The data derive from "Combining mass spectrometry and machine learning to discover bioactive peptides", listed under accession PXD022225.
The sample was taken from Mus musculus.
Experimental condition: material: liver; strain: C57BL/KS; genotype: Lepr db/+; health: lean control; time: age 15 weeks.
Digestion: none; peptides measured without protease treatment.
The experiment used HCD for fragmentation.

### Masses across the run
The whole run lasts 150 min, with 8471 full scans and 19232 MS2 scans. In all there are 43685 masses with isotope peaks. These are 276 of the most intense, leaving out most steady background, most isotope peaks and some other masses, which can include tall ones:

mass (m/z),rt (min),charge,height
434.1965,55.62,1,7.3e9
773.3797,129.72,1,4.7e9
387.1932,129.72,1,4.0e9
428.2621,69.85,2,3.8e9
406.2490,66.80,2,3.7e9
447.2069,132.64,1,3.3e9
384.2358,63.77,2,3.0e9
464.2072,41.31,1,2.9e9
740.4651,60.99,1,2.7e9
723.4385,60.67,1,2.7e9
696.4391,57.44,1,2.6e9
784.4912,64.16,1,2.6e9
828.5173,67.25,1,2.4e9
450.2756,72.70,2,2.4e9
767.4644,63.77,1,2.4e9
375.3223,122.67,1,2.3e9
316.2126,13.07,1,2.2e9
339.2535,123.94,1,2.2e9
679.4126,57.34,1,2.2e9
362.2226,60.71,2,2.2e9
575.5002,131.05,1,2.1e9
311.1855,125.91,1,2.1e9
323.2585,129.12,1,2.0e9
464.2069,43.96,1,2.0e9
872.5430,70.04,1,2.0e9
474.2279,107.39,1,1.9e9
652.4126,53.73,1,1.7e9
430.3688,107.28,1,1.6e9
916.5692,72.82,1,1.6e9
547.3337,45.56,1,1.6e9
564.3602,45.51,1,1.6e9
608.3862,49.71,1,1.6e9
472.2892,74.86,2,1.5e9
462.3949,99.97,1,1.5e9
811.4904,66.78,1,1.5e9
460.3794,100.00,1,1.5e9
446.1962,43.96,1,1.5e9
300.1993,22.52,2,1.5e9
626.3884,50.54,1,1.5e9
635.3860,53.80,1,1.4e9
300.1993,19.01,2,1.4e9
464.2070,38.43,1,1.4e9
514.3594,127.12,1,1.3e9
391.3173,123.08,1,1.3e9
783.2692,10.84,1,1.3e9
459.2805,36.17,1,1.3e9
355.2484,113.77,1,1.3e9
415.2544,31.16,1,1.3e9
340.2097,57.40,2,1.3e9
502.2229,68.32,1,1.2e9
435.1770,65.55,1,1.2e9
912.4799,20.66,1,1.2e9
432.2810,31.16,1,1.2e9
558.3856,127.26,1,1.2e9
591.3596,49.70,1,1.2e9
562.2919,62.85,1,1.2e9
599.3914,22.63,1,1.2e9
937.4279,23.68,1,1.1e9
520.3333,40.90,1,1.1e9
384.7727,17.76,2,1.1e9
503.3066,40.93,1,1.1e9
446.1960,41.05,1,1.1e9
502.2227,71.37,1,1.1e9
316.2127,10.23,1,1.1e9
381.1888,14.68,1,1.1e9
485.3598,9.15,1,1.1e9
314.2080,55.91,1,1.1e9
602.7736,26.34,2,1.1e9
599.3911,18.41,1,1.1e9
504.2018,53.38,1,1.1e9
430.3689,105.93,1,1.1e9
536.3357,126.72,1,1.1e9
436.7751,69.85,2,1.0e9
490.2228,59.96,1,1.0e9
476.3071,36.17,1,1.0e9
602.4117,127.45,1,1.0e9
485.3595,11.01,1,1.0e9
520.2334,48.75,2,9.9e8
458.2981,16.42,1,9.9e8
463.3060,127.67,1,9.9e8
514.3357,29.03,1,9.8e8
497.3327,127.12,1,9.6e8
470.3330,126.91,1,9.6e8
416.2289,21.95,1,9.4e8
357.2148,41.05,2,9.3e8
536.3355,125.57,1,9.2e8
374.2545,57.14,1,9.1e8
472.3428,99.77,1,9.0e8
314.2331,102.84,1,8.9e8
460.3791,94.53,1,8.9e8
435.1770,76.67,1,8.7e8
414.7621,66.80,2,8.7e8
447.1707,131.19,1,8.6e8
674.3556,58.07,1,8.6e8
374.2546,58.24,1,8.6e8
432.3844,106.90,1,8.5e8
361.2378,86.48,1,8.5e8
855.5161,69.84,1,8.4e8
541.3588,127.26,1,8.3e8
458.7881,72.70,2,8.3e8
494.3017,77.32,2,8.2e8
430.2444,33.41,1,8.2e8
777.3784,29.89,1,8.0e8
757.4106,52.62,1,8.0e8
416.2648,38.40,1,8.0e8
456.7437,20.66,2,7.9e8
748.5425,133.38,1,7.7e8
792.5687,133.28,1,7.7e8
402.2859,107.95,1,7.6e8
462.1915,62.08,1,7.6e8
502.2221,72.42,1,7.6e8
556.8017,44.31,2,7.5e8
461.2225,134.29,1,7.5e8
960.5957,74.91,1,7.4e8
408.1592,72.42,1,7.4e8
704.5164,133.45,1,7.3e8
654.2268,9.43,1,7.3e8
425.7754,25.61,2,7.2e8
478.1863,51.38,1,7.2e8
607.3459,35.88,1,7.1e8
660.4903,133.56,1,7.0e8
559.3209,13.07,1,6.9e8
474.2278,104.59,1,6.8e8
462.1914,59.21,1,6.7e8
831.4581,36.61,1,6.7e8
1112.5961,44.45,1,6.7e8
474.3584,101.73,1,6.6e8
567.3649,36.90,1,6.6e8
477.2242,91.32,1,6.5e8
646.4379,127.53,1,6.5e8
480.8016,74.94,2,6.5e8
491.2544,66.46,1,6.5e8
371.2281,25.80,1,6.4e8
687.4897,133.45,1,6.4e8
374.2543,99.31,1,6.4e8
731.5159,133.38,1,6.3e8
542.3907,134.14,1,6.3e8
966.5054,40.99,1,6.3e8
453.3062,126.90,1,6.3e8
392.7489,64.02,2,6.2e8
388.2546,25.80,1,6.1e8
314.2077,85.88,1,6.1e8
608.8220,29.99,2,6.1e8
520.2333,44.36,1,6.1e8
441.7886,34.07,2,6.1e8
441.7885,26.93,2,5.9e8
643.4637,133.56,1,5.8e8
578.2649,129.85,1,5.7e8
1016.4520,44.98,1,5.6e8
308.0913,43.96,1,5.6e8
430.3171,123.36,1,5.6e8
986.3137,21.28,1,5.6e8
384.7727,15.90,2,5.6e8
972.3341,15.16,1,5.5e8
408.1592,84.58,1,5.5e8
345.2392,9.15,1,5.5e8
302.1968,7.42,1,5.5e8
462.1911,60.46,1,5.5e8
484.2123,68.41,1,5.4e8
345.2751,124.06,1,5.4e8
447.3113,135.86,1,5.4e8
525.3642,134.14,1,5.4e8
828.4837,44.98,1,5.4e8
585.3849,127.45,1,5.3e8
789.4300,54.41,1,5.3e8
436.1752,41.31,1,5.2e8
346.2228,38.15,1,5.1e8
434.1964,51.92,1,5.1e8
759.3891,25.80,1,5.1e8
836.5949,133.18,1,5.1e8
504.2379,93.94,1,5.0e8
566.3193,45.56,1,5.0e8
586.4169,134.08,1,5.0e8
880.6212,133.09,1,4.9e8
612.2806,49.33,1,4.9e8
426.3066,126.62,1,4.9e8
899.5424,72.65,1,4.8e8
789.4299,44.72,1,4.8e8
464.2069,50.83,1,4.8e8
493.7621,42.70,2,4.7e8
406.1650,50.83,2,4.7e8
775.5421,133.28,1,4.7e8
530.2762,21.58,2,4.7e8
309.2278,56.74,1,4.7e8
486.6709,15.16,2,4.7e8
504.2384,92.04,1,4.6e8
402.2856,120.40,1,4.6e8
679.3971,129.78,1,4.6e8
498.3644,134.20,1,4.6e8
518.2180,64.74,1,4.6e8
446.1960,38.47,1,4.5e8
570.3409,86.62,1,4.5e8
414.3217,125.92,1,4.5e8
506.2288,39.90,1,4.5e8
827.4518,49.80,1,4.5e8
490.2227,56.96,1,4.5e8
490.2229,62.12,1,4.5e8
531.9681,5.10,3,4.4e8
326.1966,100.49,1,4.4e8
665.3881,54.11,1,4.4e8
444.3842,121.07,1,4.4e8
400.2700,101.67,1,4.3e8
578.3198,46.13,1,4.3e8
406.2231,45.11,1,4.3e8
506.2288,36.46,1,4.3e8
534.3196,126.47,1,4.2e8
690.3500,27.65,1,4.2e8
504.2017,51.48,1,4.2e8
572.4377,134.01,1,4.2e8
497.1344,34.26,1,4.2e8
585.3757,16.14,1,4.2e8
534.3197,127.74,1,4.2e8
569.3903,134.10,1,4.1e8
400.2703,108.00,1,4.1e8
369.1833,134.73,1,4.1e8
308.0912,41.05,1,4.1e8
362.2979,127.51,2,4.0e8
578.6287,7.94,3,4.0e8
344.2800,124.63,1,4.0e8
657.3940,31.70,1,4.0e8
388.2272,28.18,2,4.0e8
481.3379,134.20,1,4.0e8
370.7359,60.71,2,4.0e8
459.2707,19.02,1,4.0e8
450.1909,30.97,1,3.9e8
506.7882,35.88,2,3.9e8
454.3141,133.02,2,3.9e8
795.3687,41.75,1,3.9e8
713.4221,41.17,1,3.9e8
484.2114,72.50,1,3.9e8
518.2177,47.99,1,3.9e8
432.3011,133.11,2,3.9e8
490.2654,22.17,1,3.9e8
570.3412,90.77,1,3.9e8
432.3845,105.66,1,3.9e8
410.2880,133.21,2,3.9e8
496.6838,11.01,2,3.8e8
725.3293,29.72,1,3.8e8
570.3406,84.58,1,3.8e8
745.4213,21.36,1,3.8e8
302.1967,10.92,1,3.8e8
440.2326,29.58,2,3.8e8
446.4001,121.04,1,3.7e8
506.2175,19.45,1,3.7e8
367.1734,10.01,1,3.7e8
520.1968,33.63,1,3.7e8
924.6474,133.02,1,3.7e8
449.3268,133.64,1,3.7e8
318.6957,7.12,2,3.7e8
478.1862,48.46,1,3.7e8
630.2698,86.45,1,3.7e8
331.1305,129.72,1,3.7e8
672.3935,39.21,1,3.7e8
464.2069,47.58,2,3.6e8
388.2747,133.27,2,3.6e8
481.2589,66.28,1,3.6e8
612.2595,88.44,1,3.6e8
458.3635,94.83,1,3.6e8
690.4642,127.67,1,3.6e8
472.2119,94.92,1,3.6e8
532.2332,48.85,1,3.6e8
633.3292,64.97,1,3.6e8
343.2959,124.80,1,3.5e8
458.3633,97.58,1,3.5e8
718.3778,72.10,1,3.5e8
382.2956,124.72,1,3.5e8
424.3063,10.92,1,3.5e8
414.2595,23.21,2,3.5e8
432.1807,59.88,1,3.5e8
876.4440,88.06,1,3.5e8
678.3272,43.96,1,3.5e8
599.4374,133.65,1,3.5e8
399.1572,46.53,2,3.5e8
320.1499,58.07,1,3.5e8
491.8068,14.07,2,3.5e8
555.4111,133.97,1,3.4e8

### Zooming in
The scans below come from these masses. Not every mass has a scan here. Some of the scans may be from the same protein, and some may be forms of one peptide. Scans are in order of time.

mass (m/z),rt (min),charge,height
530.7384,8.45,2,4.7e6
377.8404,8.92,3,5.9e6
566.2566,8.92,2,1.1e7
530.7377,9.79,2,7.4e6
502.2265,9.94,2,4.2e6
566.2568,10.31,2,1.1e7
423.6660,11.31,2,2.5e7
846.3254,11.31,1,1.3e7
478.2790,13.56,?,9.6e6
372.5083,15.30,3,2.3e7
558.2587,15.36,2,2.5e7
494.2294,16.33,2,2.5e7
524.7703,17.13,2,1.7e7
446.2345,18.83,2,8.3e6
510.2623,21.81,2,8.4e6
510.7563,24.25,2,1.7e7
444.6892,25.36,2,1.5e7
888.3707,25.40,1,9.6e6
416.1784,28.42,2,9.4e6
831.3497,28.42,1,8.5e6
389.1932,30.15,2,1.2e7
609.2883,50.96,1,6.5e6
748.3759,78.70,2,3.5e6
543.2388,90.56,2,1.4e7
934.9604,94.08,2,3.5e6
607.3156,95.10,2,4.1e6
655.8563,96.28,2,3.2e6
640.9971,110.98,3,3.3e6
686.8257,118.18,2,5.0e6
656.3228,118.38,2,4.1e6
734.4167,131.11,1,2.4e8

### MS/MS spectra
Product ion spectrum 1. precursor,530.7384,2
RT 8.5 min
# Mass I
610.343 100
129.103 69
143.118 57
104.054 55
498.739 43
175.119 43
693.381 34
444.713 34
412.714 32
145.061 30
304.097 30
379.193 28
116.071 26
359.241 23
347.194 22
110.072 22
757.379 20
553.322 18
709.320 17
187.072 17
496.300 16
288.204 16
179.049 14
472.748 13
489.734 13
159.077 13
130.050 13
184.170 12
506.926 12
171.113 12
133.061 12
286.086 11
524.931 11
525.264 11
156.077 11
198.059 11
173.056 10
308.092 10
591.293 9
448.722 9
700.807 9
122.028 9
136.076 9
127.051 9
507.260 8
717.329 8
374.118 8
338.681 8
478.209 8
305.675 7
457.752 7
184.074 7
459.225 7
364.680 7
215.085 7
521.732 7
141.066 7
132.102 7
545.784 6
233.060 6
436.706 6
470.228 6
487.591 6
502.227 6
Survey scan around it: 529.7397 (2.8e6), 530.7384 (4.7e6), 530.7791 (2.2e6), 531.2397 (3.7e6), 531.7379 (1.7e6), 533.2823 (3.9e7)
Likeliest peptide: GDMM[+15.9949]GGHAIR (99%)
From: Cathepsin B (Ctsb, P10605)
Fragment assignments:
610.343	y6
104.054	imm. M
498.739	parent-CH4SO++
175.119	y1
693.381	y7-CH4SO
444.713	y8++
412.714	y8-CH4SO++
145.061	a2
304.097	b3
379.193	y7++
359.241	y3
347.194	y7-CH4SO++
110.072	imm. H
757.379	y7
553.322	y5
496.300	y4
288.204	y2
286.086	b3-H2O
173.056	b2
305.675	y6++
521.732	parent-H2O++
470.228	y9-CH4SO++
502.227	y9++

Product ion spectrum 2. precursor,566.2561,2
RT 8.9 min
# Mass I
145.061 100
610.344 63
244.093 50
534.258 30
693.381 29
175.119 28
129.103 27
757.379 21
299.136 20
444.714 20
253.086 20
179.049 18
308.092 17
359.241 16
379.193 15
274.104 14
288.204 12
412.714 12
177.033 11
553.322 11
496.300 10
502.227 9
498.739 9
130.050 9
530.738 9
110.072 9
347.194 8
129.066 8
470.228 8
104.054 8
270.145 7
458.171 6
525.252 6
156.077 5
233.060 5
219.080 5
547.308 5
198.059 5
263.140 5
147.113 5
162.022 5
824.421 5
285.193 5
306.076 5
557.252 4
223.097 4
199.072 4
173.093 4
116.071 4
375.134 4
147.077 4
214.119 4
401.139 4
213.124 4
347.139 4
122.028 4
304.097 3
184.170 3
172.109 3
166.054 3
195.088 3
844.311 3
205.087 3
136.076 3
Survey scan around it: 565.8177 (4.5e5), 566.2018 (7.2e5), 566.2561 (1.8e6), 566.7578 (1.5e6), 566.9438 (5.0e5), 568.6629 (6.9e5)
Compared with scan 1, the neutral mass is about 71.04 Da heavier. Recurring here: that scan's y3, y4, y5, y6, y7, y7++, y8++ and y9++. Shifted by that mass: that scan's b2 to 244.093 (b3 here), b3 to 375.134 (b4 here).
Likeliest peptide: AGDMM[+15.9949]GGHAIR (99%)
From: Cathepsin B (Ctsb, P10605)
Fragment assignments:
610.344	y6
244.093	b3
534.258	parent-CH4SO++
693.381	y7-CH4SO
175.119	y1
757.379	y7
444.714	y8++
359.241	y3
379.193	y7++
288.204	y2
412.714	y8-CH4SO++
553.322	y5
496.300	y4
502.227	y9++
498.739	y10-CH4SO++
530.738	y10++
110.072	imm. H
347.194	y7-CH4SO++
129.066	b2
470.228	y9-CH4SO++
104.054	imm. M
458.171	b5-CH4SO
824.421	y8-CH4SO
557.252	parent-H2O++
375.134	b4
347.139	a4
304.097	GDM internal
844.311	b9

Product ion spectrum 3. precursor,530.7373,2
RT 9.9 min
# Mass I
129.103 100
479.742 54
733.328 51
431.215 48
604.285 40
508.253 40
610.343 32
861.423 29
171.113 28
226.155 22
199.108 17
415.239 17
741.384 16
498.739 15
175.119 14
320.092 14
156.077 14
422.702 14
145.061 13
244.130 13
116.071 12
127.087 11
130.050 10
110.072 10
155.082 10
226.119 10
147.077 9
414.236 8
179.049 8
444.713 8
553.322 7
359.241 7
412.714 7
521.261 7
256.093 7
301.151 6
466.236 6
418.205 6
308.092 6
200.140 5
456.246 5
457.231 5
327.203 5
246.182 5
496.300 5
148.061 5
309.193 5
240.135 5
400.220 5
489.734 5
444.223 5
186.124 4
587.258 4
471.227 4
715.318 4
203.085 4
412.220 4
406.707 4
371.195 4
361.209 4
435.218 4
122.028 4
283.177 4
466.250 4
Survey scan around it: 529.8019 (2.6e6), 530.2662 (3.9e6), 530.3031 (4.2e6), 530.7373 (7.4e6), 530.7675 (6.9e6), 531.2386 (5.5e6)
The same precursor as scan 1. A modification may sit on another residue here, which would move the fragments between the two sites. The peaks in common include scan 1's y1, y3, y4, y5, y6 and y8++.
Likeliest peptide: GDM[+15.9949]MGGHAIR (99%)
From: Cathepsin B (Ctsb, P10605)
Fragment assignments:
610.343	y6
741.384	y7
498.739	parent-CH4SO++
175.119	y1
320.092	b3
145.061	a2
110.072	imm. H
444.713	y8++
553.322	y5
359.241	y3
412.714	y8-CH4SO++
256.093	b3-CH4SO
496.300	y4
371.195	y7++

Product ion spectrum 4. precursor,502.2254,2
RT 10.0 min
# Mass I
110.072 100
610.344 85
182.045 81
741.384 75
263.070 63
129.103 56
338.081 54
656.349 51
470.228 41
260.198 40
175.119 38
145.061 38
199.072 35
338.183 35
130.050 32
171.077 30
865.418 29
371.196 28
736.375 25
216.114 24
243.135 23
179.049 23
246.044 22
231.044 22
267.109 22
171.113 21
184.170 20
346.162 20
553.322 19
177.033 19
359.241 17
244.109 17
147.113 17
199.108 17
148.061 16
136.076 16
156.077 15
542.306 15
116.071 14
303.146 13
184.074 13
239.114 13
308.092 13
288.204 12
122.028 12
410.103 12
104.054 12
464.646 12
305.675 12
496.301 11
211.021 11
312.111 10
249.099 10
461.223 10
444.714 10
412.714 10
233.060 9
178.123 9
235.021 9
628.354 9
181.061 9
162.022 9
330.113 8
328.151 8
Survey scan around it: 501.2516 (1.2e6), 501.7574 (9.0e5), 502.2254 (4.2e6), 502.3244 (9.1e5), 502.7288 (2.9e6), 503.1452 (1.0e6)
Relative to scan 3, this peptide measures about 57.02 Da lighter. Shared peaks include that scan's y1, y3, y4, y5, y6, y7, y7++ and y8++. Shifted by that mass: that scan's b3 to 263.070 (b2 here).
Likeliest peptide: DM[+15.9949]MGGHAIR (99%)
From: Cathepsin B (Ctsb, P10605)
Fragment assignments:
110.072	imm. H
610.344	y6
741.384	y7
263.070	b2
470.228	parent-CH4SO++
175.119	y1
199.072	b2-CH4SO
371.196	y7++
553.322	y5
359.241	y3
288.204	y2
104.054	imm. M
305.675	y6++
496.301	y4
444.714	y8++
412.714	y8-CH4SO++
330.113	b3-CH4SO

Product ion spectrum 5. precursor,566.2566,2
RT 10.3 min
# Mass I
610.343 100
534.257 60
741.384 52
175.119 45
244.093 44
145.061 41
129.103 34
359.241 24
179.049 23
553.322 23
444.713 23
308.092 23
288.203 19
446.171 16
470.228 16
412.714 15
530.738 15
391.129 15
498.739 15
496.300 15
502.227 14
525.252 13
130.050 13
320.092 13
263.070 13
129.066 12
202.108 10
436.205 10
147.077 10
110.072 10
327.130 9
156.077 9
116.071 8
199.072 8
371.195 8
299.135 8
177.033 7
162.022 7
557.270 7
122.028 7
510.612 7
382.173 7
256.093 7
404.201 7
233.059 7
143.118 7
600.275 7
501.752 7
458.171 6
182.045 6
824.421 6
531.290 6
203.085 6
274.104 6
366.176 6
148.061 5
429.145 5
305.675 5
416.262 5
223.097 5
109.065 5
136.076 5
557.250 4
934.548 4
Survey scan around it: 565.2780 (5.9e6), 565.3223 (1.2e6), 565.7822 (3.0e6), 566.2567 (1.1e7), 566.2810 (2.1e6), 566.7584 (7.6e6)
Same precursor as scan 2. A modification may sit on another residue here, which would move the fragments between the two sites. The peaks in common include scan 2's y2, y3, y4, y5, y6, y8++, y9++ and y10++.
Likeliest peptide: AGDM[+15.9949]MGGHAIR (99%)
From: Cathepsin B (Ctsb, P10605)
Fragment assignments:
610.343	y6
534.257	parent-CH4SO++
741.384	y7
175.119	y1
244.093	b3
359.241	y3
553.322	y5
444.713	y8++
288.203	y2
470.228	y9-CH4SO++
412.714	y8-CH4SO++
530.738	y10++
391.129	b4
498.739	y10-CH4SO++
496.300	y4
502.227	y9++
320.092	GDM[+15.9949] internal
263.070	DM[+15.9949] internal
129.066	b2
110.072	imm. H
327.130	b4-CH4SO
371.195	y7++
458.171	b5-CH4SO
824.421	y8-CH4SO
305.675	y6++
557.250	parent-H2O++

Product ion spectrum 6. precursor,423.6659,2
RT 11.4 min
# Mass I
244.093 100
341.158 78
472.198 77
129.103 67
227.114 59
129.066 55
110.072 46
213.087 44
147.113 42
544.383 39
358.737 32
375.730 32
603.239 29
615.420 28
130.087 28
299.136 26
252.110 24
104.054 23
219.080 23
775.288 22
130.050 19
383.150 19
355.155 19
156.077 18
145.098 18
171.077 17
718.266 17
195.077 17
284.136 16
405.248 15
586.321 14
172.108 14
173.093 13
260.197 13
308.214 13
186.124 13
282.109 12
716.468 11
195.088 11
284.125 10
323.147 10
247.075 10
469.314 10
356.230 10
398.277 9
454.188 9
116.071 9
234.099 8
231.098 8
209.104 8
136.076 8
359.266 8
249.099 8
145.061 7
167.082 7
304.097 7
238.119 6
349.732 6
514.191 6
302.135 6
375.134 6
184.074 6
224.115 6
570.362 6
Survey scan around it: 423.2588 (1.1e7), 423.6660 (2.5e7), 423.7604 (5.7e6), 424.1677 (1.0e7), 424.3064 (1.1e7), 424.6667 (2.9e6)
Relative to scan 2, the neutral mass is about 285.18 Da lighter. Shared peaks include scan 2's b2, b3 and b4. Shifted by that mass: scan 2's y7 to 472.198 (y5 here).
Likeliest peptide: AGDMMGGHA (99%)
From: Cathepsin B (Ctsb, P10605)
Fragment assignments:
244.093	b3
341.158	y4
472.198	y5
227.114	y2
129.066	b2
110.072	imm. H
603.239	y6
252.110	GGH internal
104.054	imm. M
775.288	y8
383.150	MGGH internal
718.266	y7
284.136	y3
323.147	y4-H2O
209.104	y2-H2O
304.097	GDM internal
375.134	b4

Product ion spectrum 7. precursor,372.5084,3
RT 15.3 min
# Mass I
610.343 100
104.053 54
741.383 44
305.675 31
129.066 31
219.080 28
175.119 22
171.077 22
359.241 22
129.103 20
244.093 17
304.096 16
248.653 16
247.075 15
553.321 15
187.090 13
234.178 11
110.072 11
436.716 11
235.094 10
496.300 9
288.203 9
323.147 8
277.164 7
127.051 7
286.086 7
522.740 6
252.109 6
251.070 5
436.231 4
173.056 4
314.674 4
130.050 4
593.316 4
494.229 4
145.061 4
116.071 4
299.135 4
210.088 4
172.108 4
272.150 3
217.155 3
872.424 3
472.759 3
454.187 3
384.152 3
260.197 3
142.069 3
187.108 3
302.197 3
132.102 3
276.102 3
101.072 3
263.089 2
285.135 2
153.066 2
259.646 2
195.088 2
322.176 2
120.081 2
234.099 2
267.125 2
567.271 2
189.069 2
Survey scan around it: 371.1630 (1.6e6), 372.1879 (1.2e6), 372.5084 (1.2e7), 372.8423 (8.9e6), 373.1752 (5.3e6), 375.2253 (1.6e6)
Against scan 2, this peptide measures about 15.99 Da lighter. Shared peaks include that scan's b2, b3, y1, y2, y3, y4, y5 and y6. Shifted by that mass, divided by the ion's charge: scan 2's y7 to 741.383, y8++ to 436.716, y9++ to 494.229, y10++ to 522.740.
Likeliest peptide: AGDMMGGHAIR (99%)
From: Cathepsin B (Ctsb, P10605)
Fragment assignments:
610.343	y6
104.053	imm. M
741.383	y7
305.675	y6++
129.066	b2
219.080	DM-CO internal
175.119	y1
359.241	y3
244.093	b3
304.096	GDM internal
248.653	y4++
247.075	DM internal
553.321	y5
110.072	imm. H
436.716	y8++
235.094	MM-CO internal
496.300	y4
288.203	y2
323.147	GGHA internal
277.164	y5++
522.740	y10++
252.109	GGH internal
173.056	GD internal
593.316	y6-NH3
494.229	y9++
145.061	GD-CO internal
872.424	y8
101.072	a2
263.089	MM internal
195.088	GH internal
189.069	MG internal

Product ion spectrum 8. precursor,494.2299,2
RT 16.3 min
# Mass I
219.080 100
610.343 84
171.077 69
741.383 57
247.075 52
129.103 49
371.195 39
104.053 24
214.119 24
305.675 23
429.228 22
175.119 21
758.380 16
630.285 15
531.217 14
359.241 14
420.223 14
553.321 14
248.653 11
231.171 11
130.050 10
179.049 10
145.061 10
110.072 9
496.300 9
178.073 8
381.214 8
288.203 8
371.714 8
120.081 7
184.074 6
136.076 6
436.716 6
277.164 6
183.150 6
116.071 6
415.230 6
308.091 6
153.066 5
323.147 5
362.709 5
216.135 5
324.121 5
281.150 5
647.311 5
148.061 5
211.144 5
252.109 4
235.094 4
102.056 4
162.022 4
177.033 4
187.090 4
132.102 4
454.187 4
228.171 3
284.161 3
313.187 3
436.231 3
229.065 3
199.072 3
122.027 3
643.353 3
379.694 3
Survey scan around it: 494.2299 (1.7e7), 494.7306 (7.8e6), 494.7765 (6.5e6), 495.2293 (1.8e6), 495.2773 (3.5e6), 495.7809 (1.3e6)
Compared with scan 4, the neutral mass is about 15.99 Da lighter. Shared peaks include scan 4's y2, y3, y4, y5, y6, y6++, y7 and y7++. Moved by the same mass, divided by the ion's charge: that scan's b2 to 247.075, y8++ to 436.716.
Likeliest peptide: DMMGGHAIR (99%)
From: Cathepsin B (Ctsb, P10605)
Fragment assignments:
219.080	a2
610.343	y6
741.383	y7
247.075	b2
371.195	y7++
104.053	imm. M
305.675	y6++
175.119	y1
359.241	y3
553.321	y5
248.653	y4++
110.072	imm. H
496.300	y4
288.203	y2
436.716	y8++
277.164	y5++
323.147	GGHA internal
252.109	GGH internal
229.065	b2-H2O

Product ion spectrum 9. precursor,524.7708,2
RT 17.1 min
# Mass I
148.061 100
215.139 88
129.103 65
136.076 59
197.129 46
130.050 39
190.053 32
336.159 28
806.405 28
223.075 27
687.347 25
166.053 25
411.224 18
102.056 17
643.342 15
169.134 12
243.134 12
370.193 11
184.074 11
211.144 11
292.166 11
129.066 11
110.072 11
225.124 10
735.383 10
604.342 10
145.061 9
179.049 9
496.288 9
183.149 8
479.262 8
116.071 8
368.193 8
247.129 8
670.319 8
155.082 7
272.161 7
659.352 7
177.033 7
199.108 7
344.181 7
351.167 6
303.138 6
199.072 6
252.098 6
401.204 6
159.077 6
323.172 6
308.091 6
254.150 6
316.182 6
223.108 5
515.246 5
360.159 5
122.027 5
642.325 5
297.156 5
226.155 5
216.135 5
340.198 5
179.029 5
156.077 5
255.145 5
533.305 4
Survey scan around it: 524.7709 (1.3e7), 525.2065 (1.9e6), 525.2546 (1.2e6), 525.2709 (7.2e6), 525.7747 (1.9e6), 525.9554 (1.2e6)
Likeliest peptide: EIYKNGPVE (99%)
From: Cathepsin B (Ctsb, P10605)
Fragment assignments:
148.061	y1
215.139	a2
136.076	imm. Y
197.129	PV internal
130.050	y1-H2O
806.405	y7
687.347	b6-H2O
102.056	a1
643.342	y6
169.134	PV-CO internal
243.134	b2
292.166	YK internal
225.124	b2-H2O
368.193	NGPV internal
247.129	y2
155.082	GP internal
344.181	y3
401.204	y4
254.150	GPV internal
515.246	y5

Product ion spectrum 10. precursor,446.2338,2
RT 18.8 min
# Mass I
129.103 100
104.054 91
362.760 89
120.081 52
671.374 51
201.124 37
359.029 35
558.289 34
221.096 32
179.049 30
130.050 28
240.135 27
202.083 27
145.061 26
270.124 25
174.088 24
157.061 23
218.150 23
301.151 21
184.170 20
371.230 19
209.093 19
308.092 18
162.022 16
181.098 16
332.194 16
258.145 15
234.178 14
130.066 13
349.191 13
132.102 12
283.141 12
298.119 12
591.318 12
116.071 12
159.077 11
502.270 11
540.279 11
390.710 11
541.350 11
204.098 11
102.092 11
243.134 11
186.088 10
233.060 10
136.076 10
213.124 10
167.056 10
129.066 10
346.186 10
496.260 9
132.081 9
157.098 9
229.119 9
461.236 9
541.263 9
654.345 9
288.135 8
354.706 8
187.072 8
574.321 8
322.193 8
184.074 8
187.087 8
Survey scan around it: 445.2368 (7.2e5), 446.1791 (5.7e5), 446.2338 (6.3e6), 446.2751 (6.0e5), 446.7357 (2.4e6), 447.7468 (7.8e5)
Likeliest peptide: NSVKEIMA (95%)
From: Cathepsin B (Ctsb, P10605)
Fragment assignments:
104.054	imm. M
671.374	b6
558.289	b5
221.096	y2
202.083	b2
174.088	a2
301.151	b3
371.230	KEI internal
283.141	b3-H2O
591.318	y5
502.270	KEIM internal
540.279	b5-H2O
541.263	b5-NH3
654.345	b6-NH3
184.074	b2-H2O

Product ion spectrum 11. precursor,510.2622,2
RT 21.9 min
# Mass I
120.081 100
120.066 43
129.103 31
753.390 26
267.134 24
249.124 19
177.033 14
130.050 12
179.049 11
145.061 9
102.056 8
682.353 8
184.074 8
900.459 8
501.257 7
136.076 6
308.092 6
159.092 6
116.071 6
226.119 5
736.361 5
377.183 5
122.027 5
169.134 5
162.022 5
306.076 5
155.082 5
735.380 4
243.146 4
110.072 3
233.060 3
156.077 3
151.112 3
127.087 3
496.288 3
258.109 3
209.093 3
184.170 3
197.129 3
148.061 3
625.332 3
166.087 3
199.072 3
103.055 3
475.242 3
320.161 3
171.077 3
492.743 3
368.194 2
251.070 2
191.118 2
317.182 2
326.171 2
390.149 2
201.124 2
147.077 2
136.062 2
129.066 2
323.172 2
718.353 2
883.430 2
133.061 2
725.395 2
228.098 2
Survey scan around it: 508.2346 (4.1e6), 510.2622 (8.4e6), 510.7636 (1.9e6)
Likeliest peptide: KNGPVEGAFT (99%)
From: Cathepsin B (Ctsb, P10605)
Fragment assignments:
120.081	imm. F
120.066	y1
753.390	b8
267.134	y2
249.124	y2-H2O
102.056	y1-H2O
682.353	b7
900.459	b9
501.257	parent-H2O++
226.119	b2-NH3
736.361	b8-NH3
377.183	y4-H2O
169.134	PV-CO internal
155.082	GP internal
735.380	b8-H2O
243.146	b2
127.087	GP-CO internal
496.288	b5
258.109	EGA internal
197.129	PV internal
625.332	b6
320.161	y3-H2O
368.194	b8-H2O++
326.171	PVE internal
129.066	GA internal
883.430	b9-NH3
725.395	a8

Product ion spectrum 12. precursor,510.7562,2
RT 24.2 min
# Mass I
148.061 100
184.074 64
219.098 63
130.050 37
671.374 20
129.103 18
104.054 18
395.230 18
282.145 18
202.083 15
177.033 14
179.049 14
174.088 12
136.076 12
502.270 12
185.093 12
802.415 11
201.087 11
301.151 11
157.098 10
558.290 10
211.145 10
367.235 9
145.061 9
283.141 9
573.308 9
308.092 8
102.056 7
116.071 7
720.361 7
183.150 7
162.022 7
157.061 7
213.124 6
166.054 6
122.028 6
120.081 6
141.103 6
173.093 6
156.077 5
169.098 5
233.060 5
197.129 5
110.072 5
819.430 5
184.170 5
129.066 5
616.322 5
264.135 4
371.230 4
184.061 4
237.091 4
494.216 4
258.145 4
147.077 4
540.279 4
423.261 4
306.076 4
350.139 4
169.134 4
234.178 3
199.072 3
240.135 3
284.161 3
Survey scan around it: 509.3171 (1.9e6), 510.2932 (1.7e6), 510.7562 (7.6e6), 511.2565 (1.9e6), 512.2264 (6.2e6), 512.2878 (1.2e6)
Compared with scan 10, the neutral mass is about 129.04 Da heavier. The peaks in common include scan 10's b2, b3, b5 and b6. Shifted by that mass: that scan's y2 to 350.139 (y3 here), y5 to 720.361 (y6 here).
Likeliest peptide: NSVKEIMAE (99%)
From: Cathepsin B (Ctsb, P10605)
Fragment assignments:
148.061	y1
184.074	b2-H2O
219.098	y2
130.050	y1-H2O
671.374	b6
104.054	imm. M
202.083	b2
174.088	a2
502.270	KEIM internal
802.415	b7
201.087	y2-H2O
301.151	b3
558.290	b5
283.141	b3-H2O
102.056	imm. E
720.361	y6
819.430	y7
371.230	KEI internal
258.145	KE internal
540.279	b5-H2O
350.139	y3
240.135	KE-H2O internal

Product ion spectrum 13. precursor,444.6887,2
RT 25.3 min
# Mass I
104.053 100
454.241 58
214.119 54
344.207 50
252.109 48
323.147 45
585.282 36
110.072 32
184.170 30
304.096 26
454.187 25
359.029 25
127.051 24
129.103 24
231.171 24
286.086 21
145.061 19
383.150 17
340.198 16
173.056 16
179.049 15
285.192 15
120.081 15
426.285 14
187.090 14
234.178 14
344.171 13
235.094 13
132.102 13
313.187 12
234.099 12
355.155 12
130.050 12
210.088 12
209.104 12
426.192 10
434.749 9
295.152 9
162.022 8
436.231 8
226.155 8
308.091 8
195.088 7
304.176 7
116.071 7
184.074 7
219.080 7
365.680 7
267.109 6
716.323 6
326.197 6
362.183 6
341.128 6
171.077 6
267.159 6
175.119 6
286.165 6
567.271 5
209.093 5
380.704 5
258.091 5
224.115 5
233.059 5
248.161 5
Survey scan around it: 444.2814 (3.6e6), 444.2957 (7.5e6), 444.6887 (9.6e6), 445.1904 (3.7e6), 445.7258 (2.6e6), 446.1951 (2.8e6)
Relative to scan 1, the neutral mass is about 172.10 Da lighter. Recurring here: scan 1's b2 and b3. Moved by the same mass: scan 1's y7 to 585.282 (y6 here).
Likeliest peptide: GDMMGGHAI (99%)
From: Cathepsin B (Ctsb, P10605)
Fragment assignments:
104.053	imm. M
454.241	y5
252.109	GGH internal
323.147	GGHA internal
585.282	y6
110.072	imm. H
304.096	b3
286.086	b3-H2O
145.061	a2
383.150	MGGH internal
340.198	y3
173.056	b2
132.102	y1
716.323	y7

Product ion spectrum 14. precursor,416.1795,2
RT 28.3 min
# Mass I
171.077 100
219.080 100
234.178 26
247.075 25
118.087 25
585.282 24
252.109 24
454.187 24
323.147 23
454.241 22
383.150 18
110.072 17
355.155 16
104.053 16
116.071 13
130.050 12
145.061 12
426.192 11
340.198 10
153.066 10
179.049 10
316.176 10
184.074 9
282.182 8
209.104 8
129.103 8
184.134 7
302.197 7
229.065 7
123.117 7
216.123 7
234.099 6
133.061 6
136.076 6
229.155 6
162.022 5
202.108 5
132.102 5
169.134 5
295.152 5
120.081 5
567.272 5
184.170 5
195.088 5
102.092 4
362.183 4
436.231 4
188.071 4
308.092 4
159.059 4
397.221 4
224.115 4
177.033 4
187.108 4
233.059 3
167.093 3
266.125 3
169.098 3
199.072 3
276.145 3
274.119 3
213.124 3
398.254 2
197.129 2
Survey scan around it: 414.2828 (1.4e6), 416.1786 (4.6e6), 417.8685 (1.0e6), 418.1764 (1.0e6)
Against scan 13, the neutral mass is about 57.02 Da lighter. The peaks in common include that scan's y1, y3, y5 and y6. Moved by the same mass: that scan's b3 to 247.075 (b2 here).
Likeliest peptide: DMMGGHAI (95%)
From: Cathepsin B (Ctsb, P10605)
Fragment assignments:
219.080	a2
247.075	b2
585.282	y6
252.109	GGH internal
323.147	GGHA internal
454.241	y5
383.150	MGGH internal
110.072	imm. H
104.053	imm. M
340.198	y3
229.065	b2-H2O
132.102	y1
397.221	y4
266.125	GHA internal

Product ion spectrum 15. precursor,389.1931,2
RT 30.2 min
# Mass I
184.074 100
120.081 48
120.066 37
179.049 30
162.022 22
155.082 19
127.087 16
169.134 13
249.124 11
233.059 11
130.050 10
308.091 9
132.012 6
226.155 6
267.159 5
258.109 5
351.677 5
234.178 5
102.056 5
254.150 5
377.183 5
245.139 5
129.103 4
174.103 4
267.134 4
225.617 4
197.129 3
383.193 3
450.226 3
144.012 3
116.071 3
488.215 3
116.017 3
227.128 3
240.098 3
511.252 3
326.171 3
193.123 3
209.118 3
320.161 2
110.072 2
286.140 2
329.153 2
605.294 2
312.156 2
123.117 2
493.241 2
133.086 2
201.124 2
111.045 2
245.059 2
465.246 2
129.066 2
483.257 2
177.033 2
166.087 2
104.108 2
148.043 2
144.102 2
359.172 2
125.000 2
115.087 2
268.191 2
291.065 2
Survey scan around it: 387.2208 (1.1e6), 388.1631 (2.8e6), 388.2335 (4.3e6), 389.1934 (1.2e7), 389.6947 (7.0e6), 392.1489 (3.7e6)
Compared with scan 11, this peptide measures about 242.14 Da lighter. Shared peaks include that scan's y1 and y2. Shifted by that mass: that scan's b5 to 254.150 (b3 here), b6 to 383.193 (b4 here), b8 to 511.252 (b6 here).
Likeliest peptide: GPVEGAFT (80%)
From: Cathepsin B (Ctsb, P10605), if the peptide is right
Fragment assignments:
120.081	imm. F
120.066	y1
155.082	b2
127.087	a2
249.124	y2-H2O
226.155	a3
258.109	EGA internal
102.056	y1-H2O
254.150	b3
377.183	y4-H2O
267.134	y2
383.193	b4
240.098	EGA-H2O internal
511.252	b6
326.171	PVE internal
320.161	y3-H2O
286.140	VEG internal
605.294	y6-H2O
493.241	b6-H2O
483.257	a6

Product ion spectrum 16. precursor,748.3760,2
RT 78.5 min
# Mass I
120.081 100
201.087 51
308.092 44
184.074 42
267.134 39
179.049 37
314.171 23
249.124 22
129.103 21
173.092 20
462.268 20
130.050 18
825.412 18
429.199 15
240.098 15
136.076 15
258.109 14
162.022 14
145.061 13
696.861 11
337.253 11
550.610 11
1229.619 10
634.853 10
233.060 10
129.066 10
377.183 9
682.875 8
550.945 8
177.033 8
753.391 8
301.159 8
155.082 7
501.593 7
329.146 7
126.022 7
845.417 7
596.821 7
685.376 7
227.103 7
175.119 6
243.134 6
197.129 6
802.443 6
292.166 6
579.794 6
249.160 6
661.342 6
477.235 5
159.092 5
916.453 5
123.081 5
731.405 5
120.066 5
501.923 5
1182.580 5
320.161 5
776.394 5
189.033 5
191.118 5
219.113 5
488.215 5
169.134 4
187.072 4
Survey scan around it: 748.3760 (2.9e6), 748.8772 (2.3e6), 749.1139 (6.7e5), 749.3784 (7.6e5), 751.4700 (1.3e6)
Compared with scan 11, the neutral mass is about 476.23 Da heavier. The peaks in common include scan 11's y1 and y2. Shifted by that mass: that scan's b8 to 1229.619 (b12 here).
Likeliest peptide: AEIYKNGPVEGAFT (99%)
From: Cathepsin B (Ctsb, P10605)
Fragment assignments:
120.081	imm. F
201.087	b2
267.134	y2
314.171	b3
249.124	y2-H2O
173.092	a2
240.098	EGA-H2O internal
136.076	imm. Y
258.109	EGA internal
1229.619	b12
377.183	y4-H2O
579.794	b11++
477.235	b4
120.066	y1
1182.580	y11
320.161	y3-H2O
776.394	b7

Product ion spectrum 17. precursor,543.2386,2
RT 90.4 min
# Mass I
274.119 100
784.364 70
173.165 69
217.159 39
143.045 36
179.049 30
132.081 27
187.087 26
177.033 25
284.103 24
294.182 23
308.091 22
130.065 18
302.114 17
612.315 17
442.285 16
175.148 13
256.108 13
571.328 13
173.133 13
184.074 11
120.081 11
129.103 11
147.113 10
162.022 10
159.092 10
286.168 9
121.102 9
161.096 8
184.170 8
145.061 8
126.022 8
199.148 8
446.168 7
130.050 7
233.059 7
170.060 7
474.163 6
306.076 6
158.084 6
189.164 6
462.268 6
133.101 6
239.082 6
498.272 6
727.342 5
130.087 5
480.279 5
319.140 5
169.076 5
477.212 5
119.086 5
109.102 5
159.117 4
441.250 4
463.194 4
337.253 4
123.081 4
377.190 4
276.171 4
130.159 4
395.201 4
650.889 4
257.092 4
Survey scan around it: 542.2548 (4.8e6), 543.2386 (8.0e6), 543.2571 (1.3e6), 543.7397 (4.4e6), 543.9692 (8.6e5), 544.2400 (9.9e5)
Likeliest peptide: DWGDNGFFK (99%)
From: Cathepsin B (Ctsb, P10605)
Fragment assignments:
274.119	a2
784.364	y7
284.103	b2-H2O
294.182	y2
302.114	b2
612.315	y5
120.081	imm. F
129.103	y1-H2O
147.113	y1
159.092	imm. W
446.168	a4
474.163	b4
498.272	y4
727.342	y6
130.087	y1-NH3
319.140	NGF internal
477.212	y8-NH3++
441.250	y3
276.171	y2-H2O

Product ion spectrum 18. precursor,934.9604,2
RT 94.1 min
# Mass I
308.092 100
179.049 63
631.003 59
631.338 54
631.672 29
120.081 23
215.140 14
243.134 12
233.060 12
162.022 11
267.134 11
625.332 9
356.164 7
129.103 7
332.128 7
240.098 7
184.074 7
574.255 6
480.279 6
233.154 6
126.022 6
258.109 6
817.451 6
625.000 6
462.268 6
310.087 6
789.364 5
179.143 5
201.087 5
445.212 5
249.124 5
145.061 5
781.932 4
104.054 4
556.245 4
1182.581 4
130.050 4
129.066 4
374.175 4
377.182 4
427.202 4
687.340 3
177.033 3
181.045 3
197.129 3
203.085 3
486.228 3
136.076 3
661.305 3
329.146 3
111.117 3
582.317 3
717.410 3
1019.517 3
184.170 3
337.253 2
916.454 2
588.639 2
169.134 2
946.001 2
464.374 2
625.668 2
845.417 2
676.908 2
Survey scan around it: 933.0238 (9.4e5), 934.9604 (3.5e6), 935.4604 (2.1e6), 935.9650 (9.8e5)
Against scan 16, this peptide measures about 373.17 Da heavier. Recurring here: scan 16's y2 and y11. Shifted by that mass: scan 16's b2 to 574.255 (b5 here), b3 to 687.340 (b6 here).
Likeliest peptide: EIMAEIYKNGPVEGAFT (90%)
From: Cathepsin B (Ctsb, P10605)
Fragment assignments:
120.081	imm. F
215.140	a2
243.134	b2
267.134	y2
356.164	b3-H2O
574.255	b5
445.212	b4
249.124	y2-H2O
104.054	imm. M
556.245	b5-H2O
1182.581	y11
374.175	b3
377.182	y4-H2O
427.202	b4-H2O
687.340	b6
136.076	imm. Y
1019.517	y10

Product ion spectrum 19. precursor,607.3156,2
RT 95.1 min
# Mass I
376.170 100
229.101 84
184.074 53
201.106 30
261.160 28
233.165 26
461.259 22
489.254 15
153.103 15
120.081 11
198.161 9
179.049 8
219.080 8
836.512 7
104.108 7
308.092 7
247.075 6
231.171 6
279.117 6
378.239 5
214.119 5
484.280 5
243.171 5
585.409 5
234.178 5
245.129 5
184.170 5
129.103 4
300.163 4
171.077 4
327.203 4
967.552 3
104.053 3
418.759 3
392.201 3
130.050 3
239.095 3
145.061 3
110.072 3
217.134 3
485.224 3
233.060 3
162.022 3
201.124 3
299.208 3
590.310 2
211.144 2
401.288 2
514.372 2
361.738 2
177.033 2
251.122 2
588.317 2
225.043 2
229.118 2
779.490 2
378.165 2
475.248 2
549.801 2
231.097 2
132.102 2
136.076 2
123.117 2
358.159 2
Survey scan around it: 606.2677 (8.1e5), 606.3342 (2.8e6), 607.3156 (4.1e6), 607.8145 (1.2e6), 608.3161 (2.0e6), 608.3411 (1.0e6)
Against scan 8, this peptide measures about 226.17 Da heavier. Shared peaks include that scan's b2. Moved by the same mass, divided by the ion's charge: scan 8's y1 to 401.288 (y3 here), y2 to 514.372 (y4 here), y3 to 585.409 (y5 here), y4++ to 361.738 (y6++ here), y5 to 779.490 (y7 here).
Likeliest peptide: DMMGGHAIRIL (90%)
From: Cathepsin B (Ctsb, P10605)
Fragment assignments:
219.080	a2
836.512	y8
247.075	b2
484.280	y9++
585.409	y5
967.552	y9
104.053	imm. M
418.759	y8++
110.072	imm. H
485.224	b9++
401.288	y3
514.372	y4
361.738	y6++
779.490	y7
549.801	y10++
132.102	y1

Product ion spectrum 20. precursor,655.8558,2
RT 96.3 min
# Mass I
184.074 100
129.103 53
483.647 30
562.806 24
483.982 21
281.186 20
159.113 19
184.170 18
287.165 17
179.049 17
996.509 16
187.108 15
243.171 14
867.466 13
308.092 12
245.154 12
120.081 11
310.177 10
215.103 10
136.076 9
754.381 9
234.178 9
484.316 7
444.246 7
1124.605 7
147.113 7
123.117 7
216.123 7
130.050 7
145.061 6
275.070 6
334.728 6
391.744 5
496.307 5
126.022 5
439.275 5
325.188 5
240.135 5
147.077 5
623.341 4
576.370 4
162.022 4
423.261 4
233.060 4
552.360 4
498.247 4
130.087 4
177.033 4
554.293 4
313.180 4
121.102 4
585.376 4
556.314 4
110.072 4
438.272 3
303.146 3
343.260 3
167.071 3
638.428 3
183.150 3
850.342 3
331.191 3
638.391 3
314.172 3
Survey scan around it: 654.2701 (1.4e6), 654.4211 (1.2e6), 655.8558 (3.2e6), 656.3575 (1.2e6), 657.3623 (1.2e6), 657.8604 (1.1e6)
Likeliest peptide: SVKEIMAEIYK (99%)
From: Cathepsin B (Ctsb, P10605)
Fragment assignments:
129.103	y1-H2O
562.806	y9++
159.113	a2
996.509	y8
187.108	b2
867.466	y7
310.177	y2
136.076	imm. Y
754.381	y6
444.246	b4
1124.605	y9
147.113	y1
623.341	y5
423.261	y3
130.087	y1-NH3
554.293	y9-NH3++
314.172	AEI internal

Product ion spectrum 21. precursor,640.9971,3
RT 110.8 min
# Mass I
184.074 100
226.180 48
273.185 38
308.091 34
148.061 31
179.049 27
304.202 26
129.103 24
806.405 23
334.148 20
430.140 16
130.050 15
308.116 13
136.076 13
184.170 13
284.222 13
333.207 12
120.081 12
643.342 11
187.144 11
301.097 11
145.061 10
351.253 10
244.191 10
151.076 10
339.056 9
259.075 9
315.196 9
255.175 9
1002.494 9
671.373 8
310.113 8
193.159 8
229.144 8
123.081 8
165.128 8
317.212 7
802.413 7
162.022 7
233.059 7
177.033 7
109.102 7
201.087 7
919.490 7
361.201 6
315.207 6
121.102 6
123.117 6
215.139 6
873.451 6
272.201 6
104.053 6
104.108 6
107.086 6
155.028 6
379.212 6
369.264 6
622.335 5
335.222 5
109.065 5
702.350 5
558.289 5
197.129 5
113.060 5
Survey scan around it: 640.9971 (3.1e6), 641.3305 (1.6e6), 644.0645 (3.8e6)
Against scan 9, this peptide measures about 872.44 Da heavier. Shared peaks include scan 9's y1, y6 and y7.
Likeliest peptide: NSVKEIMAEIYKNGPVE (99%)
From: Cathepsin B (Ctsb, P10605)
Fragment assignments:
184.074	b2-H2O
148.061	y1
806.405	y7
130.050	y1-H2O
136.076	imm. Y
643.342	y6
1002.494	b9
671.373	b6
802.413	b7
919.490	y8
873.451	b8
104.053	imm. M
558.289	b5

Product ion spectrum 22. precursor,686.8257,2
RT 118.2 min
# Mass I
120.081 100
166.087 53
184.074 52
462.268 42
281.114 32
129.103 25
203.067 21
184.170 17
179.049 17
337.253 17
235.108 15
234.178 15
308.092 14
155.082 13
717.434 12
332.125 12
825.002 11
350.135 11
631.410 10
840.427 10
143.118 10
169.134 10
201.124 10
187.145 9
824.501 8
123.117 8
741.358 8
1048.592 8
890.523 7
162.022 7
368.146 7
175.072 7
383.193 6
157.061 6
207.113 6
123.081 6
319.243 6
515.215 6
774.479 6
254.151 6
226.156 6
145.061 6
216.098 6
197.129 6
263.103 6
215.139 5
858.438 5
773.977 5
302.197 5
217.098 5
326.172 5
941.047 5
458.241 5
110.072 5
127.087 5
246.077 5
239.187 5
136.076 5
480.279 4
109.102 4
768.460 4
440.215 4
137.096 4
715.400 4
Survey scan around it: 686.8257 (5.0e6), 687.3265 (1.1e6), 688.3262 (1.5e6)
Likeliest peptide: GPVEGAFTVFSDF (99%)
From: Cathepsin B (Ctsb, P10605)
Fragment assignments:
120.081	imm. F
166.087	y1
281.114	y2
155.082	b2
350.135	y3-H2O
840.427	b9-H2O
741.358	b8-H2O
368.146	y3
383.193	b4
515.215	y4
254.151	b3
226.156	a3
263.103	y2-H2O
858.438	b9
326.172	PVE internal
127.087	a2
440.215	b5

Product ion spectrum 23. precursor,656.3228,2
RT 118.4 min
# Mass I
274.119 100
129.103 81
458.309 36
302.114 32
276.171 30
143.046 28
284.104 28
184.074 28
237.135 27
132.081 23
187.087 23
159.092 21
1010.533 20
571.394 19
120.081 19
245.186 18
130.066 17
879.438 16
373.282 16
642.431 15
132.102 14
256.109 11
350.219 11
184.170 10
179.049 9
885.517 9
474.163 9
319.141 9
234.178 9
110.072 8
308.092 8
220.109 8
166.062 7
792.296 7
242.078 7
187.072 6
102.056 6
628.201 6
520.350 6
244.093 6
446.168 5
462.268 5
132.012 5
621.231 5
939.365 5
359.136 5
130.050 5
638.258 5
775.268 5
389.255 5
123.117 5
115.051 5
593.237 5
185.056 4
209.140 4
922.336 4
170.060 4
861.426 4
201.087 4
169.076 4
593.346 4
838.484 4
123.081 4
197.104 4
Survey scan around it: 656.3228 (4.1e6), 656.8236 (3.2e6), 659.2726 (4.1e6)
Against scan 17, this peptide measures about 226.17 Da heavier. The peaks in common include scan 17's b2 and b4. Shifted by that mass: scan 17's y1 to 373.282 (y3 here), y2 to 520.350 (y4 here), y5 to 838.484 (y7 here), y7 to 1010.533 (y9 here).
Likeliest peptide: DWGDNGFFKIL (98%)
From: Cathepsin B (Ctsb, P10605)
Fragment assignments:
274.119	a2
302.114	b2
284.104	b2-H2O
159.092	imm. W
1010.533	y9
120.081	imm. F
245.186	y2
373.282	y3
132.102	y1
474.163	b4
319.141	NGF internal
792.296	b7
628.201	b6-NH3
520.350	y4
446.168	a4
939.365	b8
359.136	b3
775.268	b7-NH3
389.255	FKI internal
922.336	b8-NH3
838.484	y7

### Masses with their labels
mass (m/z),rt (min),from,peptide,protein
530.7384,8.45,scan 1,GDMM[+15.9949]GGHAIR,Ctsb
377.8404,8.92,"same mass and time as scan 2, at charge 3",AGDMM[+15.9949]GGHAIR,Ctsb
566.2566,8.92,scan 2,AGDMM[+15.9949]GGHAIR,Ctsb
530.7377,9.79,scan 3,GDM[+15.9949]MGGHAIR,Ctsb
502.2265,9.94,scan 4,DM[+15.9949]MGGHAIR,Ctsb
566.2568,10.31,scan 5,AGDM[+15.9949]MGGHAIR,Ctsb
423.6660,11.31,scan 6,AGDMMGGHA,Ctsb
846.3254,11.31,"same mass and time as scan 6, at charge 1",AGDMMGGHA,Ctsb
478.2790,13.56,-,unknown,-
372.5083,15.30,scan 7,AGDMMGGHAIR,Ctsb
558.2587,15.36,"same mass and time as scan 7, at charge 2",AGDMMGGHAIR,Ctsb
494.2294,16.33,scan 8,DMMGGHAIR,Ctsb
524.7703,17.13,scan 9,EIYKNGPVE,Ctsb
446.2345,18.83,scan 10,NSVKEIMA,Ctsb
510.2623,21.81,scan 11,KNGPVEGAFT,Ctsb
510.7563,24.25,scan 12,NSVKEIMAE,Ctsb
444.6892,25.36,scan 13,GDMMGGHAI,Ctsb
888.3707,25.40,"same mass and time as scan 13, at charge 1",GDMMGGHAI,Ctsb
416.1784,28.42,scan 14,DMMGGHAI,Ctsb
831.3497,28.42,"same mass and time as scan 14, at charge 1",DMMGGHAI,Ctsb
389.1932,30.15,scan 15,GPVEGAFT (uncertain),"Ctsb, if the peptide is right"
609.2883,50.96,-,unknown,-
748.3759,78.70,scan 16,AEIYKNGPVEGAFT,Ctsb
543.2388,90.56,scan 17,DWGDNGFFK,Ctsb
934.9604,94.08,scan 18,EIMAEIYKNGPVEGAFT,Ctsb
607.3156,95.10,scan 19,DMMGGHAIRIL,Ctsb
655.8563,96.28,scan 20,SVKEIMAEIYK,Ctsb
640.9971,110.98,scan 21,NSVKEIMAEIYKNGPVE,Ctsb
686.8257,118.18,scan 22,GPVEGAFTVFSDF,Ctsb
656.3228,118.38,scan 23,DWGDNGFFKIL,Ctsb
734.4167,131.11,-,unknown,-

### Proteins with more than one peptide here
- Scans 1, 2, 3, 4, 5, 6, 7, 8, 9, 10, 11, 12, 13, 14, 16, 17, 18, 19, 20, 21, 22 and 23: 18 peptides of Cathepsin B (Ctsb, P10605). These scans cover residues 234-259, 271-283 and 303-313 of its 339 residues. Scan 15 may belong here too.